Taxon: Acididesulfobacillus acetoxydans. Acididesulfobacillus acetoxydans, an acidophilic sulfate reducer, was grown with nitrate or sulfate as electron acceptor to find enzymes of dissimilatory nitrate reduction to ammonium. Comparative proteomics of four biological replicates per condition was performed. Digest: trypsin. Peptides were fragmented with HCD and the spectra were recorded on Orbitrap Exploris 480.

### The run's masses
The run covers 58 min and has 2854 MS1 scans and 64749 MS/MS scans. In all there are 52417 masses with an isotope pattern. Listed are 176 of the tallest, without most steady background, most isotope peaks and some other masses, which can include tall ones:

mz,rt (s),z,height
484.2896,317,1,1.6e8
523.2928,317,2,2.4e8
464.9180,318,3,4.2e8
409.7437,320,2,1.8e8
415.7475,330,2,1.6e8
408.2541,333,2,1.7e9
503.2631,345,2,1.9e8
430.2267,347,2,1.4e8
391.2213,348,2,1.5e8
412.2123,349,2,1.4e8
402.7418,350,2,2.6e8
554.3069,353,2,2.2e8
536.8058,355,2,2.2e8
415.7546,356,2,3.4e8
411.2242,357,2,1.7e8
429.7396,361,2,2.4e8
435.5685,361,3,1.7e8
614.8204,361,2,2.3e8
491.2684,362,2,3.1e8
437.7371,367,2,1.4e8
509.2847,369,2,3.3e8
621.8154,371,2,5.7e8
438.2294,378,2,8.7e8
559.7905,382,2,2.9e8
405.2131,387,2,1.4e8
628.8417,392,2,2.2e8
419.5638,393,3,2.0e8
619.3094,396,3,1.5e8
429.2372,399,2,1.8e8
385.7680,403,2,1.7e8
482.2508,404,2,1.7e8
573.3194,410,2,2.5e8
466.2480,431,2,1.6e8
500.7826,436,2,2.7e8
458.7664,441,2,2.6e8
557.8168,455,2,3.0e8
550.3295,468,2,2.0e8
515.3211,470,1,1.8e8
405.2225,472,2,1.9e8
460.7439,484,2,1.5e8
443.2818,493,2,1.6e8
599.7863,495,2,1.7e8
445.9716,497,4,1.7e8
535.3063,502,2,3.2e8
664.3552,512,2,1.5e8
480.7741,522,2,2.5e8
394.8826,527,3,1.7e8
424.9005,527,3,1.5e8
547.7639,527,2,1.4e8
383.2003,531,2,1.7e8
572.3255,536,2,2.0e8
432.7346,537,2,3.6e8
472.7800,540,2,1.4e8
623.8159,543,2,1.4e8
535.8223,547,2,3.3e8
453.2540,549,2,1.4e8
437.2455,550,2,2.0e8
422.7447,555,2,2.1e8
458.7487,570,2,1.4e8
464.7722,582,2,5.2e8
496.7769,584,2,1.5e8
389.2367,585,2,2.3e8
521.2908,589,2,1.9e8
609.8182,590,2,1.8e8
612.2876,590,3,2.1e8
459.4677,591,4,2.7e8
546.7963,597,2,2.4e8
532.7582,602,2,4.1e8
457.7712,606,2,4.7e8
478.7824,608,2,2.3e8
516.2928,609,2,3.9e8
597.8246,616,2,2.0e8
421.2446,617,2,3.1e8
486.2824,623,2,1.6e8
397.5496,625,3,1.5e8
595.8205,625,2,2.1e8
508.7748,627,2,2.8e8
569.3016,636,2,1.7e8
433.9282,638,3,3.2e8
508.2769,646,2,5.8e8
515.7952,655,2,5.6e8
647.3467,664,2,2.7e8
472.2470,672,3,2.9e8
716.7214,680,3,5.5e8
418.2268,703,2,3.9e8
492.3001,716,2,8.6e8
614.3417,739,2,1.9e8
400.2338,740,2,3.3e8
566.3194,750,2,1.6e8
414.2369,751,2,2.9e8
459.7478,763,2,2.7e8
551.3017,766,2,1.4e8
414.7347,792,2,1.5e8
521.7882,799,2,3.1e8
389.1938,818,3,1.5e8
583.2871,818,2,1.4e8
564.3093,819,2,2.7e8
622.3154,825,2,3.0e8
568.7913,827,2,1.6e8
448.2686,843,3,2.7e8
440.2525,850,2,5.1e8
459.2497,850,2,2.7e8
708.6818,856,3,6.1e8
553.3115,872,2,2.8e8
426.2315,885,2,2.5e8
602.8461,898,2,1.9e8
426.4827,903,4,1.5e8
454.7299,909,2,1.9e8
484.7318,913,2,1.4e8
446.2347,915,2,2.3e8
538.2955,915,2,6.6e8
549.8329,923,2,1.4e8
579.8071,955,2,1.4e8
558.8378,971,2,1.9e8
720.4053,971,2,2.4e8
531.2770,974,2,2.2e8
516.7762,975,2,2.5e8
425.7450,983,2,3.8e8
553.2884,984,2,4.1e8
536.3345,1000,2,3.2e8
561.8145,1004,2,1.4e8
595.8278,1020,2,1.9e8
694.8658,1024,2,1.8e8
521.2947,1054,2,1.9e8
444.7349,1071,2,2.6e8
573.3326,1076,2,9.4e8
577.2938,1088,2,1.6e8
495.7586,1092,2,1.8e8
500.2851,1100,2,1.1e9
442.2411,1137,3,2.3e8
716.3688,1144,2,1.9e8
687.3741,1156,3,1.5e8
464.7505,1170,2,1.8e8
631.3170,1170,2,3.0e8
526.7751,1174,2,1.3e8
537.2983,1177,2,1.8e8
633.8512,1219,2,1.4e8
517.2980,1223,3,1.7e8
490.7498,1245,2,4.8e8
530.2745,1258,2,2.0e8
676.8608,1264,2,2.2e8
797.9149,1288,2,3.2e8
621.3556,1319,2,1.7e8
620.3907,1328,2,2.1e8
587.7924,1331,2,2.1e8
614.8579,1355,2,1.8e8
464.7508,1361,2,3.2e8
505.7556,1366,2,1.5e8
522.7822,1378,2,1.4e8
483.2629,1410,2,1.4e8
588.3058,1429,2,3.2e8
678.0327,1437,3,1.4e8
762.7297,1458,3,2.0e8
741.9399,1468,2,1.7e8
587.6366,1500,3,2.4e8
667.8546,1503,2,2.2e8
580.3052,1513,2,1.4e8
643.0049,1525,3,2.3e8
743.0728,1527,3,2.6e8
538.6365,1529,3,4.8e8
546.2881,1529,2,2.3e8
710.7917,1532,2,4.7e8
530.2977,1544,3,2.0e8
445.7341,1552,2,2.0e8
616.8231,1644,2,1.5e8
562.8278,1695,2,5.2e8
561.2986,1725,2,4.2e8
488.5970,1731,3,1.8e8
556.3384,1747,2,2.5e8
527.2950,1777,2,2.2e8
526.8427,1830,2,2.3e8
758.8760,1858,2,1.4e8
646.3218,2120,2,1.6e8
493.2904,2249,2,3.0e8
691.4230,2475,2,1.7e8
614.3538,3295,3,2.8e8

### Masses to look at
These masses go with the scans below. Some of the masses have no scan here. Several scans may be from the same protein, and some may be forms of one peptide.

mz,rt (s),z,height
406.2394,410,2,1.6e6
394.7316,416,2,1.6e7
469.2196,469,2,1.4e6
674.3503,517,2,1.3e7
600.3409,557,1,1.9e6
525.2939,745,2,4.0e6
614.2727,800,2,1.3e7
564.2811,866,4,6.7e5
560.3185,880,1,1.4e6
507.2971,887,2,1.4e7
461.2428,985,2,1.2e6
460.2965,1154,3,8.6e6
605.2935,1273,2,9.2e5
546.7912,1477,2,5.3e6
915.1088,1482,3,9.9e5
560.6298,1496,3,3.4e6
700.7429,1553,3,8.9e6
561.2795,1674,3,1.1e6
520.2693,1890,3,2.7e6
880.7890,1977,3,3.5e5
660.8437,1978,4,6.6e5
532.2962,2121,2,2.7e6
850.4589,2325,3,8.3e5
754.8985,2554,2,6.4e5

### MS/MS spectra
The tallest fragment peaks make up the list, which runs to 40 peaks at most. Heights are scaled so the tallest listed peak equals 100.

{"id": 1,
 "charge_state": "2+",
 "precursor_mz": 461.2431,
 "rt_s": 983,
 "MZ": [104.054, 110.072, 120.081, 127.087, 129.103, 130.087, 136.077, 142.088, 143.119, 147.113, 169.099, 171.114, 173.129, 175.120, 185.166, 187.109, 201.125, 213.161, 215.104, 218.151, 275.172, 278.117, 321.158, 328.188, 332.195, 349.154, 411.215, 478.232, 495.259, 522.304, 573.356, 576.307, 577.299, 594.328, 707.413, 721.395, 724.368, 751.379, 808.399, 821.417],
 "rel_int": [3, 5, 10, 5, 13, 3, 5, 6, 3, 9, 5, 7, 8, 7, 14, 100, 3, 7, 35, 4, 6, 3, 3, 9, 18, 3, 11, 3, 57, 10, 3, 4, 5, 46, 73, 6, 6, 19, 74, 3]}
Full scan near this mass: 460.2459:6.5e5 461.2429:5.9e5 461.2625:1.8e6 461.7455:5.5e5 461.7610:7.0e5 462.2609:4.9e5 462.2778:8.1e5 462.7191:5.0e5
Assignment: IGGGDFTVR - 0.90
Annotated peaks: 808.399 (y8) | 751.379 (y7) | 522.304 (y4) | 120.081 (immonium F) | 175.120 (y1) | 171.114 (b2) | 143.119 (a2)
Looks chimeric with: DVLVYGGAK, 2+, precursor 461.26. Ions: 147.113 (y1) | 215.104 (b2) | 218.151 (y2) | 275.172 (y3) | 328.188 (b3) | 332.195 (y4) | 495.259 (y5) | 594.328 (y6) | 707.413 (y7)

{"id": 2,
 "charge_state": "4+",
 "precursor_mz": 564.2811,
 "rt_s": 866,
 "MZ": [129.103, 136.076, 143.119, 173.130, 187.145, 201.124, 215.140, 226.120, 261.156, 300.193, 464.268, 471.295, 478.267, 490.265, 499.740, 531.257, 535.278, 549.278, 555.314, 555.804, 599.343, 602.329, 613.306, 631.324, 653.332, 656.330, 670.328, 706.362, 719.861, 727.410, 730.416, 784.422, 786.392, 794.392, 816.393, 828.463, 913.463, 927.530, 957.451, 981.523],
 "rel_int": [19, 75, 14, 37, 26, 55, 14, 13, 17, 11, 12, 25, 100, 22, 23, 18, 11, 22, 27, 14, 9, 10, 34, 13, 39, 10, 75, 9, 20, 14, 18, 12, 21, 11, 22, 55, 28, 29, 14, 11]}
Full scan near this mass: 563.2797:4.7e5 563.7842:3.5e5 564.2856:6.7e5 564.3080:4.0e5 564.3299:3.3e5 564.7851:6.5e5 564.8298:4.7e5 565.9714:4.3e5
Assignment: IYRESHPDVQNVYYGTANK - 0.99
Annotated peaks: 670.328 (b11^2+) | 136.076 (immonium Y) | 653.332 (y6) | 613.306 (b10^2+) | 499.740 (b8^2+) | 549.278 (b9^2+) | 490.265 (y5) | 816.393 (y7) | 786.392 (b6) | 719.861 (b12^2+) | 129.103 (y1-H2O) | 261.156 (y2) | 631.324 (b5-H2O) | 794.392 (y14-H2O^2+)

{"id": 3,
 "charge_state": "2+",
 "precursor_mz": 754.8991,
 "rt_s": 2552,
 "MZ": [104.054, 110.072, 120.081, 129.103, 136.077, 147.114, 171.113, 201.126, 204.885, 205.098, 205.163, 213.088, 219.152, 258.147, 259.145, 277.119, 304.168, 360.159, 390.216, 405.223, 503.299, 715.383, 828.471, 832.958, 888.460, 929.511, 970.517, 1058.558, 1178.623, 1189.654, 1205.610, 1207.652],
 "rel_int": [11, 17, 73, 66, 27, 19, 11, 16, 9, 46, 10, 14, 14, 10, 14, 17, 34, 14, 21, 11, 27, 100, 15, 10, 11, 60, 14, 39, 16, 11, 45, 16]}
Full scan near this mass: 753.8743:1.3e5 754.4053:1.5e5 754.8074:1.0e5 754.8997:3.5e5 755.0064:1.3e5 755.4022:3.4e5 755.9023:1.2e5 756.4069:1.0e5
Assignment: FGVFETLPDIGWK - 0.99
Annotated peaks: 715.383 (y6) | 120.081 (immonium F) | 129.103 (y1-H2O) | 929.511 (y8) | 205.098 (b2) | 1205.610 (y10) | 1058.558 (y9) | 304.168 (b3) | 503.299 (y4) | 390.216 (y3) | 147.114 (y1) | 277.119 (internal FE) | 828.471 (y7) | 213.088 (internal PD) | 171.113 (internal IG)

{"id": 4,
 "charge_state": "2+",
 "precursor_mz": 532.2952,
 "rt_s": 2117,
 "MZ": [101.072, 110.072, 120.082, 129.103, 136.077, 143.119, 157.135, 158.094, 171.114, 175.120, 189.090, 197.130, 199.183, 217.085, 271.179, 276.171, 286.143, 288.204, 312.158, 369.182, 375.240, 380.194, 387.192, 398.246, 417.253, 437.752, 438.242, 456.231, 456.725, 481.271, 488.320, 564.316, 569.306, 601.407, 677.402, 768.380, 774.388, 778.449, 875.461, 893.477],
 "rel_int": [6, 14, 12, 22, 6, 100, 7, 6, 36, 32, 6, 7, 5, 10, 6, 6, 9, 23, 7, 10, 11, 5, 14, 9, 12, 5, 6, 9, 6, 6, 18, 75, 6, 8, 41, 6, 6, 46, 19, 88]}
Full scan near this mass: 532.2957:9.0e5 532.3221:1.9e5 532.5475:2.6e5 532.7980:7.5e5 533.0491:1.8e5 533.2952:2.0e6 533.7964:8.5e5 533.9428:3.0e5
Assignment: GLDTLFELR - 0.99
Annotated peaks: 143.119 (a2) | 893.477 (y7) | 564.316 (y4) | 778.449 (y6) | 677.402 (y5) | 171.114 (b2) | 175.120 (y1) | 288.204 (y2) | 875.461 (y7-H2O) | 387.192 (b4) | 120.082 (immonium F) | 417.253 (y3) | 369.182 (b4-H2O) | 217.085 (internal DT) | 286.143 (b3) | 189.090 (internal DT-CO) | 271.179 (y2-NH3) | 158.094 (y1-NH3)
Looks chimeric with: ELHPSIHLAVEDGQILVTR, 4+, precursor 532.55. Ions: 276.171 (y2) | 375.240 (y3) | 380.194 (b3) | 488.320 (y4) | 601.407 (y5)

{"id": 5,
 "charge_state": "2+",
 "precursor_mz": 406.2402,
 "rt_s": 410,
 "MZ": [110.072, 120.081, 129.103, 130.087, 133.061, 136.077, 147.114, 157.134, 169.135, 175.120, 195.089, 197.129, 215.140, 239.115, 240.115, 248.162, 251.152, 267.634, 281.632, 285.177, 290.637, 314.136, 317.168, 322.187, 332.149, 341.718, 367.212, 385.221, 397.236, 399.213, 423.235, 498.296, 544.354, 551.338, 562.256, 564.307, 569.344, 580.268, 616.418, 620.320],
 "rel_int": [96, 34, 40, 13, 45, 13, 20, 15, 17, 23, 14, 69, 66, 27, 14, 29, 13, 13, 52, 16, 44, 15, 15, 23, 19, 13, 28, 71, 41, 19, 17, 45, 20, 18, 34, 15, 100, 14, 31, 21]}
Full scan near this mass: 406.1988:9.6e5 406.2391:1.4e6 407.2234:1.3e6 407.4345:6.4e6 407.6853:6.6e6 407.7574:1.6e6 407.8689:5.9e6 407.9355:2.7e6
Assignment: ELAIHTK - 0.99
Annotated peaks: 569.344 (y5) | 110.072 (immonium H) | 385.221 (y3) | 215.140 (a2) | 397.236 (precursor-H2O^2+) | 129.103 (y1-H2O) | 248.162 (y2) | 367.212 (y3-H2O) | 239.115 (internal HT) | 322.187 (internal AIH) | 147.114 (y1) | 551.338 (y5-H2O) | 423.235 (internal AIHT) | 285.177 (y5^2+) | 130.087 (y1-NH3) | 341.718 (y6^2+) | 251.152 (internal IH)

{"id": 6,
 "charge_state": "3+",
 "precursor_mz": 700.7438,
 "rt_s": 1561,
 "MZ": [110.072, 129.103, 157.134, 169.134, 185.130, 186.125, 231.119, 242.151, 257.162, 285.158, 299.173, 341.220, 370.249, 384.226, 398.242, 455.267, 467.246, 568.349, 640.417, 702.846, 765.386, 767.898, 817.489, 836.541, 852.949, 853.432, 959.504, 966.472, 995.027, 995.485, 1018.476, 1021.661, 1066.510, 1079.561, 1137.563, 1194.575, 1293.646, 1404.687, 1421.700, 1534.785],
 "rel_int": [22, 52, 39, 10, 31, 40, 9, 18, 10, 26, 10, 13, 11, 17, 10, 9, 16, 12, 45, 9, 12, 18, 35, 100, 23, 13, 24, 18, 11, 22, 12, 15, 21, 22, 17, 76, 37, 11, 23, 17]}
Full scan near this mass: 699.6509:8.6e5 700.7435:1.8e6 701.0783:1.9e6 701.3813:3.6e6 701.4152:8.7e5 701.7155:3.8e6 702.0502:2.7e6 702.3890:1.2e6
Assignment: VMVHPDSSLIGKPVPIAALR - 0.90
Annotated peaks: 836.541 (y8) | 640.417 (y6) | 817.489 (y16^2+) | 1079.561 (b10) | 110.072 (immonium H) | 966.472 (b9) | 467.246 (b4) | 1021.661 (y10) | 370.249 (y7^2+) | 231.119 (b2)
Looks chimeric with: LAGGVAVIQVGAATETEMKEK, 3+, precursor 701.38. Ions: 185.130 (b2) | 242.151 (b3) | 299.173 (b4) | 398.242 (b5) | 568.349 (b7) | 765.386 (y6) | 1066.510 (y9) | 1194.575 (y11) | 1293.646 (y12) | 1421.700 (y13) | 1534.785 (y14)

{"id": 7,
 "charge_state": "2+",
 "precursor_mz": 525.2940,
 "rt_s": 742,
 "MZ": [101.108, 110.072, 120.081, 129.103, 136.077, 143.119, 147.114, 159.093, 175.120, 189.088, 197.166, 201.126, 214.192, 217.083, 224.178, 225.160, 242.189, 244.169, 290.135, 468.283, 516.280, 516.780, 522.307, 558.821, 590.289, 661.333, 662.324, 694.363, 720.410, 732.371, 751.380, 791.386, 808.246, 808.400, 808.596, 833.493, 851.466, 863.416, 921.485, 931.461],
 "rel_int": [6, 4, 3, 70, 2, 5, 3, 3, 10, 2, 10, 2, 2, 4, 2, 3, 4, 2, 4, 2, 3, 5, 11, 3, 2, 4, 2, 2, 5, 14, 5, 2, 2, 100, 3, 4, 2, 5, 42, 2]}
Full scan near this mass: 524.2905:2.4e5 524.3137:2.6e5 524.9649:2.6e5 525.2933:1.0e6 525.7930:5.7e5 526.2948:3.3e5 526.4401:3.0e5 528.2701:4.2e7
Relative to scan 1, the neutral mass is about 128.10 Da heavier. Shared peaks include scan 1's y1, y4, y7 and y8.
Assignment: KIGGGDFTVR - 0.99
Annotated peaks: 808.400 (y8) | 921.485 (y9) | 522.307 (y4) | 175.120 (y1) | 101.108 (a1) | 751.380 (y7) | 516.780 (precursor-NH3^2+) | 242.189 (b2) | 120.081 (immonium F) | 225.160 (b2-NH3) | 224.178 (b2-H2O) | 694.363 (y6) | 214.192 (a2) | 201.126 (internal TV)

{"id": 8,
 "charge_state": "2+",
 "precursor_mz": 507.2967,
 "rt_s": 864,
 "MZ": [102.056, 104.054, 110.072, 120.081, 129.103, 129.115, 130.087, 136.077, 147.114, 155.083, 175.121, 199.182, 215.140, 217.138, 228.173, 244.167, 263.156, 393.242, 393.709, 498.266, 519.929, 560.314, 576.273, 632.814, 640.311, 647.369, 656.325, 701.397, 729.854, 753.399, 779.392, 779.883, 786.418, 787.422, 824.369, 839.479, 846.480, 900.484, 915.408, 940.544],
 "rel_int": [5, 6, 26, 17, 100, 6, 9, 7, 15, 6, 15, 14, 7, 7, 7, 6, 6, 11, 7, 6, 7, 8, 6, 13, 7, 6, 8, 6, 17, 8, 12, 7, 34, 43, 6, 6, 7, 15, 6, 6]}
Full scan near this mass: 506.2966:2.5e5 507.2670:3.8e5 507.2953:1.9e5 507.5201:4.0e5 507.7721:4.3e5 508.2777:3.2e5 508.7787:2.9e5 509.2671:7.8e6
Assignment: VKPEWLGGK - 0.45; else something unlisted - 0.55
Annotated peaks: 129.103 (y1-H2O) | 786.418 (y7) | 147.114 (y1) | 130.087 (y1-NH3) | 560.314 (y5) | 393.709 (y7^2+) | 228.173 (b2) | 102.056 (immonium E)

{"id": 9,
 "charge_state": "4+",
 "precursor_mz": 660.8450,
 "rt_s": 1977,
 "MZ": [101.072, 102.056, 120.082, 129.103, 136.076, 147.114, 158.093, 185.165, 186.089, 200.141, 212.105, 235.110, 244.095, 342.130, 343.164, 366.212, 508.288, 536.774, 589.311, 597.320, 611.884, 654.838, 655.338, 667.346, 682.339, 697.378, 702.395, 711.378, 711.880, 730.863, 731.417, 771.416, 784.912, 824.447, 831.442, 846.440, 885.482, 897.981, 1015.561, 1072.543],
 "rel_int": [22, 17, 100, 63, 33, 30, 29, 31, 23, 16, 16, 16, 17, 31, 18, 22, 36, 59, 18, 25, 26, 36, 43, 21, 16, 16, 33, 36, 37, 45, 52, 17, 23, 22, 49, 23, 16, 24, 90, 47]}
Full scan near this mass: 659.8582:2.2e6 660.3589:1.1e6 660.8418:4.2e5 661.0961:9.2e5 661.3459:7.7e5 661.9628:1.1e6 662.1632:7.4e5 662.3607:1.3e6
Assignment: TRSPFLEKYADLFPEDPMKEVK - 0.90
Annotated peaks: 120.082 (immonium F) | 129.103 (y1-H2O) | 536.774 (y9^2+) | 731.417 (y6) | 831.442 (b7) | 1072.543 (y9) | 655.338 (b11^2+ iso1) | 711.880 (b12^2+ iso1) | 711.378 (b12^2+) | 654.838 (b11^2+) | 136.076 (immonium Y) | 702.395 (b6) | 342.130 (internal PED) | 147.114 (y1) | 597.320 (b10^2+) | 846.440 (y7) | 784.912 (b13^2+) | 366.212 (y6^2+) | 589.311 (b5) | 102.056 (immonium E) | 235.110 (internal YA)

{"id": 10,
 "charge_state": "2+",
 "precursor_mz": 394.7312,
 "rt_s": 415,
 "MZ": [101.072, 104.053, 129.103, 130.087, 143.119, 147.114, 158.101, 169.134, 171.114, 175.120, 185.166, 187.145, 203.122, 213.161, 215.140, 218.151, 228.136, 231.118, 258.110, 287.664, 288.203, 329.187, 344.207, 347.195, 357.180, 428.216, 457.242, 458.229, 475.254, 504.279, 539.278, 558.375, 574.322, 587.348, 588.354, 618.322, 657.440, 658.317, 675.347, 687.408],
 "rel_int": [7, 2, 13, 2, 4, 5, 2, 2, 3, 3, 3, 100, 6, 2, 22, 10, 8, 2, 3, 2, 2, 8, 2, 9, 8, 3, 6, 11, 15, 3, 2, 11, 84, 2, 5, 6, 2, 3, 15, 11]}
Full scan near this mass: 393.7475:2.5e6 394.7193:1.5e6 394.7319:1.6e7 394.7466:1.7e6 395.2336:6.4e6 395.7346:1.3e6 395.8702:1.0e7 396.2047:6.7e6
Assignment: TLVQEAK - 0.99
Annotated peaks: 187.145 (a2) | 574.322 (y5) | 215.140 (b2) | 475.254 (y4) | 129.103 (y1-H2O) | 687.408 (y6) | 458.229 (y4-NH3) | 218.151 (y2) | 347.195 (y3) | 357.180 (internal VQE) | 228.136 (internal VQ) | 329.187 (y3-H2O) | 101.072 (immonium Q) | 457.242 (y4-H2O) | 147.114 (y1) | 185.166 (internal LV-CO) | 258.110 (internal QE) | 428.216 (internal VQEA) | 130.087 (y1-NH3) | 344.207 (y6^2+) | 213.161 (internal LV) | 287.664 (y5^2+)

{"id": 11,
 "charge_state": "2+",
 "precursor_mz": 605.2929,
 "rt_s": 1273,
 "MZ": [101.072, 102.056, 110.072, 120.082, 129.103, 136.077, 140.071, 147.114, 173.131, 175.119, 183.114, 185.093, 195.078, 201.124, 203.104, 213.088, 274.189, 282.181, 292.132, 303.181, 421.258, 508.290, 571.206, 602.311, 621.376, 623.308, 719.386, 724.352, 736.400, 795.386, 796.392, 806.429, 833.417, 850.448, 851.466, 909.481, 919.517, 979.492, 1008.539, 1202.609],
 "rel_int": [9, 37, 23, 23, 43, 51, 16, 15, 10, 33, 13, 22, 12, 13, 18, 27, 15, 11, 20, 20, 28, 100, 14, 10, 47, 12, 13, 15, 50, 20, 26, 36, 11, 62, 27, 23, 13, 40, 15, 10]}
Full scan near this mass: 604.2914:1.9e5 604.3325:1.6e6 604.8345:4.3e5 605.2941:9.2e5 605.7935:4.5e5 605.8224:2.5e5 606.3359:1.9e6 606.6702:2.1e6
Assignment: ETENDLSFVR - 0.99
Annotated peaks: 508.290 (y4) | 850.448 (y7) | 736.400 (y6) | 621.376 (y5) | 979.492 (y8) | 102.056 (a1) | 175.119 (y1) | 421.258 (y3) | 213.088 (b2-H2O) | 120.082 (immonium F) | 203.104 (a2) | 274.189 (y2) | 571.206 (b5-H2O) | 201.124 (internal LS) | 719.386 (y6-NH3) | 183.114 (internal LS-H2O) | 833.417 (y7-NH3) | 173.131 (internal LS-CO)

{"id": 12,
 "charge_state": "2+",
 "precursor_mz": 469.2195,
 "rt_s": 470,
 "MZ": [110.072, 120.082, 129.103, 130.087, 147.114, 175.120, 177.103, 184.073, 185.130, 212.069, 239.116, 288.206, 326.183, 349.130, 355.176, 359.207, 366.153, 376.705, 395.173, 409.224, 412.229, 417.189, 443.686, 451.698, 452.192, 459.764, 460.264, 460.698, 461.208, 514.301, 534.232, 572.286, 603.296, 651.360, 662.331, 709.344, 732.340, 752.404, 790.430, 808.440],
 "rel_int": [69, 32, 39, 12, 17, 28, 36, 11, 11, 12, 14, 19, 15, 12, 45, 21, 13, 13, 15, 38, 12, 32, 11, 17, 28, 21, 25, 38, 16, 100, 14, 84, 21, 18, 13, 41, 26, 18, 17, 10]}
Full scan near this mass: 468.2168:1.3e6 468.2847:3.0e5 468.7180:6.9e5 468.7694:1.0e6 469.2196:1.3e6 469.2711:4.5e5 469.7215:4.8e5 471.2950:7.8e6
Assignment: NNHYFSR - 0.98
Annotated peaks: 572.286 (y4) | 110.072 (immonium H) | 355.176 (y5^2+) | 709.344 (y5) | 409.224 (y3) | 120.082 (immonium F) | 175.120 (y1) | 366.153 (b3) | 349.130 (b3-NH3) | 212.069 (b2-NH3)

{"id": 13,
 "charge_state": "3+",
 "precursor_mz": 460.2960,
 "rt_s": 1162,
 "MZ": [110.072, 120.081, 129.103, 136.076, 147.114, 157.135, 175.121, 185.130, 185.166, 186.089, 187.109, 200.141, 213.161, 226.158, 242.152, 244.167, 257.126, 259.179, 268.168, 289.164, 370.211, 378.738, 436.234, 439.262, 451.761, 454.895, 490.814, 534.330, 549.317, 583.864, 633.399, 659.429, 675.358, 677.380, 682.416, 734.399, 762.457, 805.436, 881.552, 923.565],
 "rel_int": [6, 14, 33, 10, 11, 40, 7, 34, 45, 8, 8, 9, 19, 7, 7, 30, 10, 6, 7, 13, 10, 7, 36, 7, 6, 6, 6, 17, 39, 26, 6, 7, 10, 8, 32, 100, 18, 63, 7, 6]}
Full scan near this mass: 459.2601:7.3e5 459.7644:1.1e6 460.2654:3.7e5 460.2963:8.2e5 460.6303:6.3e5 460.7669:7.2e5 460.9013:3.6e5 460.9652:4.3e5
Assignment: LVVSVAKPVLEPK - 0.99
Annotated peaks: 185.166 (a2) | 129.103 (y1-H2O) | 682.416 (y6) | 244.167 (y2) | 583.864 (y11^2+) | 213.161 (b2) | 534.330 (y10^2+) | 147.114 (y1) | 187.109 (y3^2+) | 881.552 (y8) | 226.158 (y2-H2O) | 633.399 (y12^2+) | 490.814 (y9^2+)
Looks chimeric with: IAGQLFGGR, 2+, precursor 459.76. Ions: 175.121 (y1) | 185.130 (b2) | 242.152 (b3) | 289.164 (y3) | 370.211 (b4) | 436.234 (y4) | 549.317 (y5) | 677.380 (y6) | 734.399 (y7) | 805.436 (y8)

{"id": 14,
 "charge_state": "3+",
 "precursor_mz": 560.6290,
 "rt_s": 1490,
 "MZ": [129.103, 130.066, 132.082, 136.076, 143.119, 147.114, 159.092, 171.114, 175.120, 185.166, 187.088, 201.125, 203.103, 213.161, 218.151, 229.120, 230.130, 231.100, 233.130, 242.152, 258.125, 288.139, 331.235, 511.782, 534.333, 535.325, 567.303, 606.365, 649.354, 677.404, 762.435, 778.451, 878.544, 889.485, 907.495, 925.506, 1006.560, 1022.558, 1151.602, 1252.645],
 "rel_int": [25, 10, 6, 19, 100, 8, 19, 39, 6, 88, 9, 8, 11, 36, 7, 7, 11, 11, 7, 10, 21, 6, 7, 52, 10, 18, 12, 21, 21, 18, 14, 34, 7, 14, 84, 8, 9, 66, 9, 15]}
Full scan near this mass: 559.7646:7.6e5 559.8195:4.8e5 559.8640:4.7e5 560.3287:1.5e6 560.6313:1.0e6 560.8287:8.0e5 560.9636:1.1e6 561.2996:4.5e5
Assignment: GIAWTEPYIDTGTKK - 0.99
Annotated peaks: 143.119 (a2) | 907.495 (y8-H2O) | 1022.558 (y9) | 511.782 (y9^2+) | 171.114 (b2) | 129.103 (y1-H2O) | 649.354 (y6) | 258.125 (internal AW) | 136.076 (immonium Y) | 159.092 (immonium W) | 1252.645 (y11) | 762.435 (y7) | 567.303 (y10-H2O^2+) | 231.100 (internal TE) | 203.103 (internal TE-CO) | 230.130 (internal AW-CO) | 534.333 (y5) | 242.152 (b3) | 1151.602 (y10) | 147.114 (y1) | 201.125 (internal ID-CO) | 925.506 (y8) | 229.120 (internal ID) | 288.139 (internal WT)
Looks chimeric with: LVETAAGFLAK, 2+, precursor 560.33. Ions: 213.161 (b2) | 218.151 (y2) | 331.235 (y3) | 535.325 (y5) | 606.365 (y6) | 677.404 (y7) | 778.451 (y8) | 1006.560 (y10)

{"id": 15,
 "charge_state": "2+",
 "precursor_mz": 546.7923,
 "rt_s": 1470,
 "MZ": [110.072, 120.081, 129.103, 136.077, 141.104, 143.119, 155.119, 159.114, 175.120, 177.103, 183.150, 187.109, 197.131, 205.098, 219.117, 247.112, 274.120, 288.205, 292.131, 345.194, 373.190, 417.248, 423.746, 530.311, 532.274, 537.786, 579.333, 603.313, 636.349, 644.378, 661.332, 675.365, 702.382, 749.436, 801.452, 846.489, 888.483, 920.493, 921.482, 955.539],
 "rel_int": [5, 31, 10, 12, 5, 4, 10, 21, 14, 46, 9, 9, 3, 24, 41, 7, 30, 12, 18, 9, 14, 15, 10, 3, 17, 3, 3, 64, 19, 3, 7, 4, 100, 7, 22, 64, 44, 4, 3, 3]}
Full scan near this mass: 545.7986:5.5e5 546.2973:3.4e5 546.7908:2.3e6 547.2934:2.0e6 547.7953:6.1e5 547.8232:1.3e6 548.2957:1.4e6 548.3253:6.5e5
Assignment: GFSVVADEIR - 0.99
Annotated peaks: 702.382 (y6) | 603.313 (y5) | 177.103 (a2) | 888.483 (y8) | 120.081 (immonium F) | 274.120 (b3-H2O) | 205.098 (b2) | 801.452 (y7) | 159.114 (internal SV-CO) | 292.131 (b3) | 532.274 (y4) | 417.248 (y3) | 373.190 (b4-H2O) | 175.120 (y1) | 288.205 (y2) | 187.109 (internal SV) | 537.786 (precursor-H2O^2+)

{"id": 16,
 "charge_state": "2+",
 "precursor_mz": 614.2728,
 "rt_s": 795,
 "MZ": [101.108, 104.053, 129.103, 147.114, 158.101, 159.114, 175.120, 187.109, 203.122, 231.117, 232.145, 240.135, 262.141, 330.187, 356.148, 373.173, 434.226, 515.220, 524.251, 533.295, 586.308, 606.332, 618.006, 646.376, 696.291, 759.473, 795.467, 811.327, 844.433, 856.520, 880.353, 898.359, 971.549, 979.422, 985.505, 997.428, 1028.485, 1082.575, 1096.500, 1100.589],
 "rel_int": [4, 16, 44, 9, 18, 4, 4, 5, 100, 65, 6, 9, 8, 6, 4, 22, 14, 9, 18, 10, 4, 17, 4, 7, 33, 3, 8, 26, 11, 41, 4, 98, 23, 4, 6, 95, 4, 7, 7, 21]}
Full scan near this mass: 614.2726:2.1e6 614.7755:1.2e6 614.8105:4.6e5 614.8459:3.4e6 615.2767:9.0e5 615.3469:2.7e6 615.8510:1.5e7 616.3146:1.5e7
Assignment: MVVSDGDYEGR - 0.99
Annotated peaks: 203.122 (a2) | 898.359 (y8) | 997.428 (y9) | 231.117 (b2) | 811.327 (y7) | 524.251 (y4) | 104.053 (immonium M) | 1096.500 (y10) | 232.145 (y2) | 330.187 (b3) | 187.109 (internal VS) | 175.120 (y1) | 979.422 (y9-H2O) | 159.114 (internal VS-CO) | 880.353 (y8-H2O)
Looks chimeric with: KEDPLLVTADK, 2+, precursor 614.85. Ions: 147.114 (y1) | 262.141 (y2) | 373.173 (b3) | 434.226 (y4) | 533.295 (y5) | 795.467 (b7) | 856.520 (y8) | 971.549 (y9) | 1082.575 (b10) | 1100.589 (y10)

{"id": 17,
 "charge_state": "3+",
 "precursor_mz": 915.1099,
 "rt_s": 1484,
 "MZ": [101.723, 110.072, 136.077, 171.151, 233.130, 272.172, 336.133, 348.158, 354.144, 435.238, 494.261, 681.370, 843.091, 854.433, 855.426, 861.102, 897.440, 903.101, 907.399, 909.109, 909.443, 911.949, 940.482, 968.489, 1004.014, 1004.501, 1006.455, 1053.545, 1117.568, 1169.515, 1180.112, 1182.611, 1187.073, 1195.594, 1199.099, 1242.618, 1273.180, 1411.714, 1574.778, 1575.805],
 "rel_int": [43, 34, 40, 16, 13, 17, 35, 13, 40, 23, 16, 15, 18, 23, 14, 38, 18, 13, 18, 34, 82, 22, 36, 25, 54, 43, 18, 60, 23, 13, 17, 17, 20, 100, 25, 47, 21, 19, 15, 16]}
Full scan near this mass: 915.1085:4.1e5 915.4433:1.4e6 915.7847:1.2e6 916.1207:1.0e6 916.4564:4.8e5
Assignment: ESHPDVQNVYYGTANKQMFVYPR - 0.90
Annotated peaks: 1195.594 (y20^2+) | 909.443 (precursor-NH3^3+) | 136.077 (immonium Y) | 354.144 (b3) | 940.482 (y7) | 336.133 (b3-H2O) | 110.072 (immonium H) | 909.109 (precursor-H2O^3+) | 435.238 (y3) | 1187.073 (y20-NH3^2+) | 1411.714 (y12) | 1006.455 (b9) | 907.399 (b8) | 272.172 (y2) | 1182.611 (y9) | 681.370 (y5) | 1574.778 (y13) | 1169.515 (b10)

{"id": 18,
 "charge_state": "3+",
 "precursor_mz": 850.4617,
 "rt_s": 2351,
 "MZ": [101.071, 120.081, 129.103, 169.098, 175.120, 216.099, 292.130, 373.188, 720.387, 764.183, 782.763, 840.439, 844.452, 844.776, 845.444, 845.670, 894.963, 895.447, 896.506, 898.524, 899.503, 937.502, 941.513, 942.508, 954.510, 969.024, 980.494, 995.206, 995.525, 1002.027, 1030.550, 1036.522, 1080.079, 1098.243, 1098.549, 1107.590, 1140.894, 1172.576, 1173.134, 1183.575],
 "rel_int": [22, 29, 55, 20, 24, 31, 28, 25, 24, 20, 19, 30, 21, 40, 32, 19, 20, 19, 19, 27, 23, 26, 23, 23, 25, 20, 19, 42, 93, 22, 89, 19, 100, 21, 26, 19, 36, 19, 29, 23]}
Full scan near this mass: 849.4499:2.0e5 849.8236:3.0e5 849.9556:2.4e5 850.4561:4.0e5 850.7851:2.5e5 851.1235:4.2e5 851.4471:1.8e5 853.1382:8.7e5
Assignment: GFSVVADEIRKLAEQSSQSTAGIR - 0.90
Annotated peaks: 1080.079 (y20^2+) | 1030.550 (y19^2+) | 844.776 (precursor-NH3^3+) | 120.081 (immonium F) | 1173.134 (y22^2+) | 292.130 (b3) | 937.502 (y17^2+) | 373.188 (b4-H2O) | 175.120 (y1) | 101.071 (immonium Q) | 844.452 (precursor-H2O^3+)

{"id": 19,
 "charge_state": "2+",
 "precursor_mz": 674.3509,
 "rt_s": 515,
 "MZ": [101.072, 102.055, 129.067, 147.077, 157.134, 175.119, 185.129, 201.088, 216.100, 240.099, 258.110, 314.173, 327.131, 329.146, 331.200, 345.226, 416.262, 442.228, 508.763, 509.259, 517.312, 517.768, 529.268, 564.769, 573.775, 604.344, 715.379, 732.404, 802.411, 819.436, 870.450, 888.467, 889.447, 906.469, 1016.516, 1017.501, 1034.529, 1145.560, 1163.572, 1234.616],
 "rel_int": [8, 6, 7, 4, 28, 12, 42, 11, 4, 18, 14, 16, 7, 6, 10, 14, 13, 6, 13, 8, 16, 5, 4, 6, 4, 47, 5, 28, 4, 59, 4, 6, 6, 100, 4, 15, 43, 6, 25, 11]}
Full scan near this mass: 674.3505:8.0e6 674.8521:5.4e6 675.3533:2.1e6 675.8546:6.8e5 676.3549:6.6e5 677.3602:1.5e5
Assignment: LAEQSSQSTAGIR - 0.99
Annotated peaks: 906.469 (y9) | 819.436 (y8) | 604.344 (y6) | 1034.529 (y10) | 185.129 (b2) | 732.404 (y7) | 157.134 (a2) | 1163.572 (y11) | 240.099 (internal EQ-H2O) | 517.312 (y5) | 314.173 (b3) | 1017.501 (y10-NH3) | 258.110 (internal EQ) | 345.226 (y3) | 416.262 (y4) | 508.763 (y10-H2O^2+) | 175.119 (y1) | 1234.616 (y12) | 201.088 (internal AE) | 101.072 (immonium Q) | 509.259 (y10-NH3^2+) | 129.067 (internal AG) | 329.146 (internal AEQ) | 1145.560 (y11-H2O) | 102.055 (immonium E) | 889.447 (y9-NH3) | 442.228 (b4) | 517.768 (y10^2+) | 715.379 (y7-NH3) | 529.268 (b5) | 573.775 (y11-NH3^2+) | 216.100 (internal QS) | 1016.516 (y10-H2O) | 802.411 (y8-NH3)

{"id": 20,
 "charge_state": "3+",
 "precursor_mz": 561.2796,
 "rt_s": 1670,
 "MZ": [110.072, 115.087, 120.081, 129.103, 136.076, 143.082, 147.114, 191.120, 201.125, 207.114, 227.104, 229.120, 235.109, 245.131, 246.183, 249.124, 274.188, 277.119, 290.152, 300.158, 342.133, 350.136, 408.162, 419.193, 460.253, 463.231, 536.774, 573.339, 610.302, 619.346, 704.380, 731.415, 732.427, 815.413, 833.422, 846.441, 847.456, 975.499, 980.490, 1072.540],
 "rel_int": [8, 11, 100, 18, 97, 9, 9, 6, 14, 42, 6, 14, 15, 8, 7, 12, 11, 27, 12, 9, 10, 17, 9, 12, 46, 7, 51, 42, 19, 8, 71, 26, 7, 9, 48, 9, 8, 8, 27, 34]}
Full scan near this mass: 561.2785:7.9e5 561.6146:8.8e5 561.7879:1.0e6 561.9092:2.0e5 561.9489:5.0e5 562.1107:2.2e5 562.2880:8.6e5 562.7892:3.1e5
Relative to scan 9, the neutral mass is about 958.53 Da lighter. The peaks in common include that scan's y1, y6, y7, y9 and y9^2+.
Assignment: YADLFPEDPMKEVK - 0.99
Annotated peaks: 120.081 (immonium F) | 136.076 (immonium Y) | 536.774 (y9^2+) | 207.114 (a2) | 1072.540 (y9) | 731.415 (y6) | 610.302 (y10^2+) | 129.103 (y1-H2O) | 350.136 (b3) | 235.109 (b2) | 201.125 (internal DL-CO) | 229.120 (internal DL) | 342.133 (internal PED) | 846.441 (y7) | 147.114 (y1) | 300.158 (internal ADL) | 245.131 (internal FP) | 246.183 (y2) | 227.104 (internal PE)
Looks chimeric with: AAFEMIGEVR, 2+, precursor 561.79. Ions: 143.082 (b2) | 274.188 (y2) | 290.152 (b3) | 419.193 (b4) | 460.253 (y4) | 573.339 (y5) | 704.380 (y6) | 833.422 (y7) | 980.490 (y8)

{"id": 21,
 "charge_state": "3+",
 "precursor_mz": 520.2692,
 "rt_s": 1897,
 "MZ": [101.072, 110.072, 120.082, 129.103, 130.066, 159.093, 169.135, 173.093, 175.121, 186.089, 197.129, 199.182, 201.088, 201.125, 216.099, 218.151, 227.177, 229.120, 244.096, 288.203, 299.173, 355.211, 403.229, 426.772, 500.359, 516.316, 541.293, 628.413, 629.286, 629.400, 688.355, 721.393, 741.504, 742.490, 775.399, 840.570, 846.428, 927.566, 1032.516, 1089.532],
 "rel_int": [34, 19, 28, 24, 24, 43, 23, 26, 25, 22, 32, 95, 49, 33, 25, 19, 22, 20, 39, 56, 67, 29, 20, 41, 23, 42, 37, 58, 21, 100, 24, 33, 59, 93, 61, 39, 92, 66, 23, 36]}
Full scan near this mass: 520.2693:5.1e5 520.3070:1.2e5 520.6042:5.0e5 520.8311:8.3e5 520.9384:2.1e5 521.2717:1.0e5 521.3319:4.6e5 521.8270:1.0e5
Assignment: IINEGWASFWHAK - 0.99
Annotated peaks: 199.182 (a2) | 846.428 (y7) | 775.399 (y6) | 159.093 (immonium W) | 541.293 (y4) | 1089.532 (y9) | 201.125 (y2-NH3) | 355.211 (y3) | 120.082 (immonium F) | 129.103 (y1-H2O) | 688.355 (y5) | 1032.516 (y8) | 227.177 (b2) | 110.072 (immonium H) | 218.151 (y2)
Looks chimeric with: LGQILLDLR, 2+, precursor 520.83. Ions: 175.121 (y1) | 288.203 (y2) | 299.173 (b3) | 403.229 (y3) | 516.316 (y4) | 629.400 (y5) | 742.490 (y6) | 927.566 (y8)

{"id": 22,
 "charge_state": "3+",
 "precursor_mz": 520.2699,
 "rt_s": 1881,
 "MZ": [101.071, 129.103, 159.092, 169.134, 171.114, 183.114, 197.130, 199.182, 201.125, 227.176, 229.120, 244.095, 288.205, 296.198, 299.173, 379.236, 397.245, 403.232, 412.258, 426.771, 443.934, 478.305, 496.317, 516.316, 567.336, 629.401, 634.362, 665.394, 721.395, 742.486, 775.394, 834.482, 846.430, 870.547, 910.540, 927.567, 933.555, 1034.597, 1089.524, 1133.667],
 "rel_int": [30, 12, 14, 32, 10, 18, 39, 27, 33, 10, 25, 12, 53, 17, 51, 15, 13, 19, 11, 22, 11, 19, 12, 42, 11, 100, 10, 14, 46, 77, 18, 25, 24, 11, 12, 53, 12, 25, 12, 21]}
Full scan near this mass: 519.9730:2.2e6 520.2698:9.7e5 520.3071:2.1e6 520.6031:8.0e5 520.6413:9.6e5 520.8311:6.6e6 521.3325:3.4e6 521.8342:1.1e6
The same precursor as scan 21 and at about the same time. Recurring here: scan 21's b2, y6, y7 and y9.
Assignment: IINEGWASFWHAK - 0.90
Annotated peaks: 201.125 (y2-NH3) | 199.182 (a2) | 846.430 (y7) | 775.394 (y6) | 159.092 (immonium W) | 1089.524 (y9) | 129.103 (y1-H2O) | 227.176 (b2)
Looks chimeric with: LGQILLDLR, 2+, precursor 520.83. Ions: 171.114 (b2) | 288.205 (y2) | 299.173 (b3) | 403.232 (y3) | 412.258 (b4) | 516.316 (y4) | 629.401 (y5) | 742.486 (y6) | 927.567 (y8)

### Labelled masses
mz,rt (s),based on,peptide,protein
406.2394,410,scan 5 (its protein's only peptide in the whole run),ELAIHTK,Stage 0 sporulation protein A homolog (A0A8S0X417) (rests on one peptide)
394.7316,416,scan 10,TLVQEAK,Methyl-accepting chemotaxis protein (MCP) signalling domain (A0A8S0WM98)
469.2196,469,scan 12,NNHYFSR,"Sporulation stage V, protein R (A0A8S0W329)"
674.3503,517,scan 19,LAEQSSQSTAGIR,Methyl-accepting chemotaxis protein (MCP) signalling domain (A0A8S0WM98)
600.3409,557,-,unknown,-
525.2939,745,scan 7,KIGGGDFTVR,Methyl-accepting chemotaxis protein (MCP) signalling domain (A0A8S0WM98)
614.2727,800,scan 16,MVVSDGDYEGR,"Sporulation stage V, protein R (A0A8S0W329)"
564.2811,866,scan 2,IYRESHPDVQNVYYGTANK,Methyl-accepting chemotaxis protein (MCP) signalling domain (A0A8S0WM98)
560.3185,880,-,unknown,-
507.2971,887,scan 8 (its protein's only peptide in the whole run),VKPEWLGGK (only a guess),"Germination protein, Ger(X)C family (A0A8S0VVJ7), if the peptide is right (rests on one peptide)"
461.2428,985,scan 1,IGGGDFTVR,Methyl-accepting chemotaxis protein (MCP) signalling domain (A0A8S0WM98)
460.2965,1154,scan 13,LVVSVAKPVLEPK,Methyl-accepting chemotaxis protein (MCP) signalling domain (A0A8S0WM98)
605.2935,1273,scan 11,ETENDLSFVR,"Sporulation stage V, protein R (A0A8S0W329)"
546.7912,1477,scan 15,GFSVVADEIR,Methyl-accepting chemotaxis protein (MCP) signalling domain (A0A8S0WM98)
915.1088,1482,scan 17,ESHPDVQNVYYGTANKQMFVYPR,Methyl-accepting chemotaxis protein (MCP) signalling domain (A0A8S0WM98)
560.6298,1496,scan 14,GIAWTEPYIDTGTKK,Methyl-accepting chemotaxis protein (MCP) signalling domain (A0A8S0WM98)
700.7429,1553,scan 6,VMVHPDSSLIGKPVPIAALR,Methyl-accepting chemotaxis protein (MCP) signalling domain (A0A8S0WM98)
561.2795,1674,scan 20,YADLFPEDPMKEVK,"Sporulation stage V, protein R (A0A8S0W329)"
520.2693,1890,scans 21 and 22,IINEGWASFWHAK,"Sporulation stage V, protein R (A0A8S0W329)"
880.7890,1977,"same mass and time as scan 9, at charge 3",TRSPFLEKYADLFPEDPMKEVK,"Sporulation stage V, protein R (A0A8S0W329)"
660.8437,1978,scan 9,TRSPFLEKYADLFPEDPMKEVK,"Sporulation stage V, protein R (A0A8S0W329)"
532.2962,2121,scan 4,GLDTLFELR,"Sporulation stage V, protein R (A0A8S0W329)"
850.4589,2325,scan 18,GFSVVADEIRKLAEQSSQSTAGIR,Methyl-accepting chemotaxis protein (MCP) signalling domain (A0A8S0WM98)
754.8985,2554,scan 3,FGVFETLPDIGWK,Methyl-accepting chemotaxis protein (MCP) signalling domain (A0A8S0WM98)

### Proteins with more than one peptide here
- Scans 1, 2, 3, 6, 7, 10, 13, 14, 15, 17, 18 and 19: 12 peptides of Methyl-accepting chemotaxis protein (MCP) signalling domain (DEACI_1067, A0A8S0WM98). These scans cover residues 94-119, 142-169, 210-229, 250-262, 311-327 and 510-533 of its 660 residues.
- Scans 4, 9, 11, 12, 16, 20, 21 and 22: 7 peptides of Sporulation stage V, protein R (DEACI_1902, A0A8S0W329). These scans cover residues 113-119, 183-204, 252-264, 312-330 and 379-389 of its 456 residues.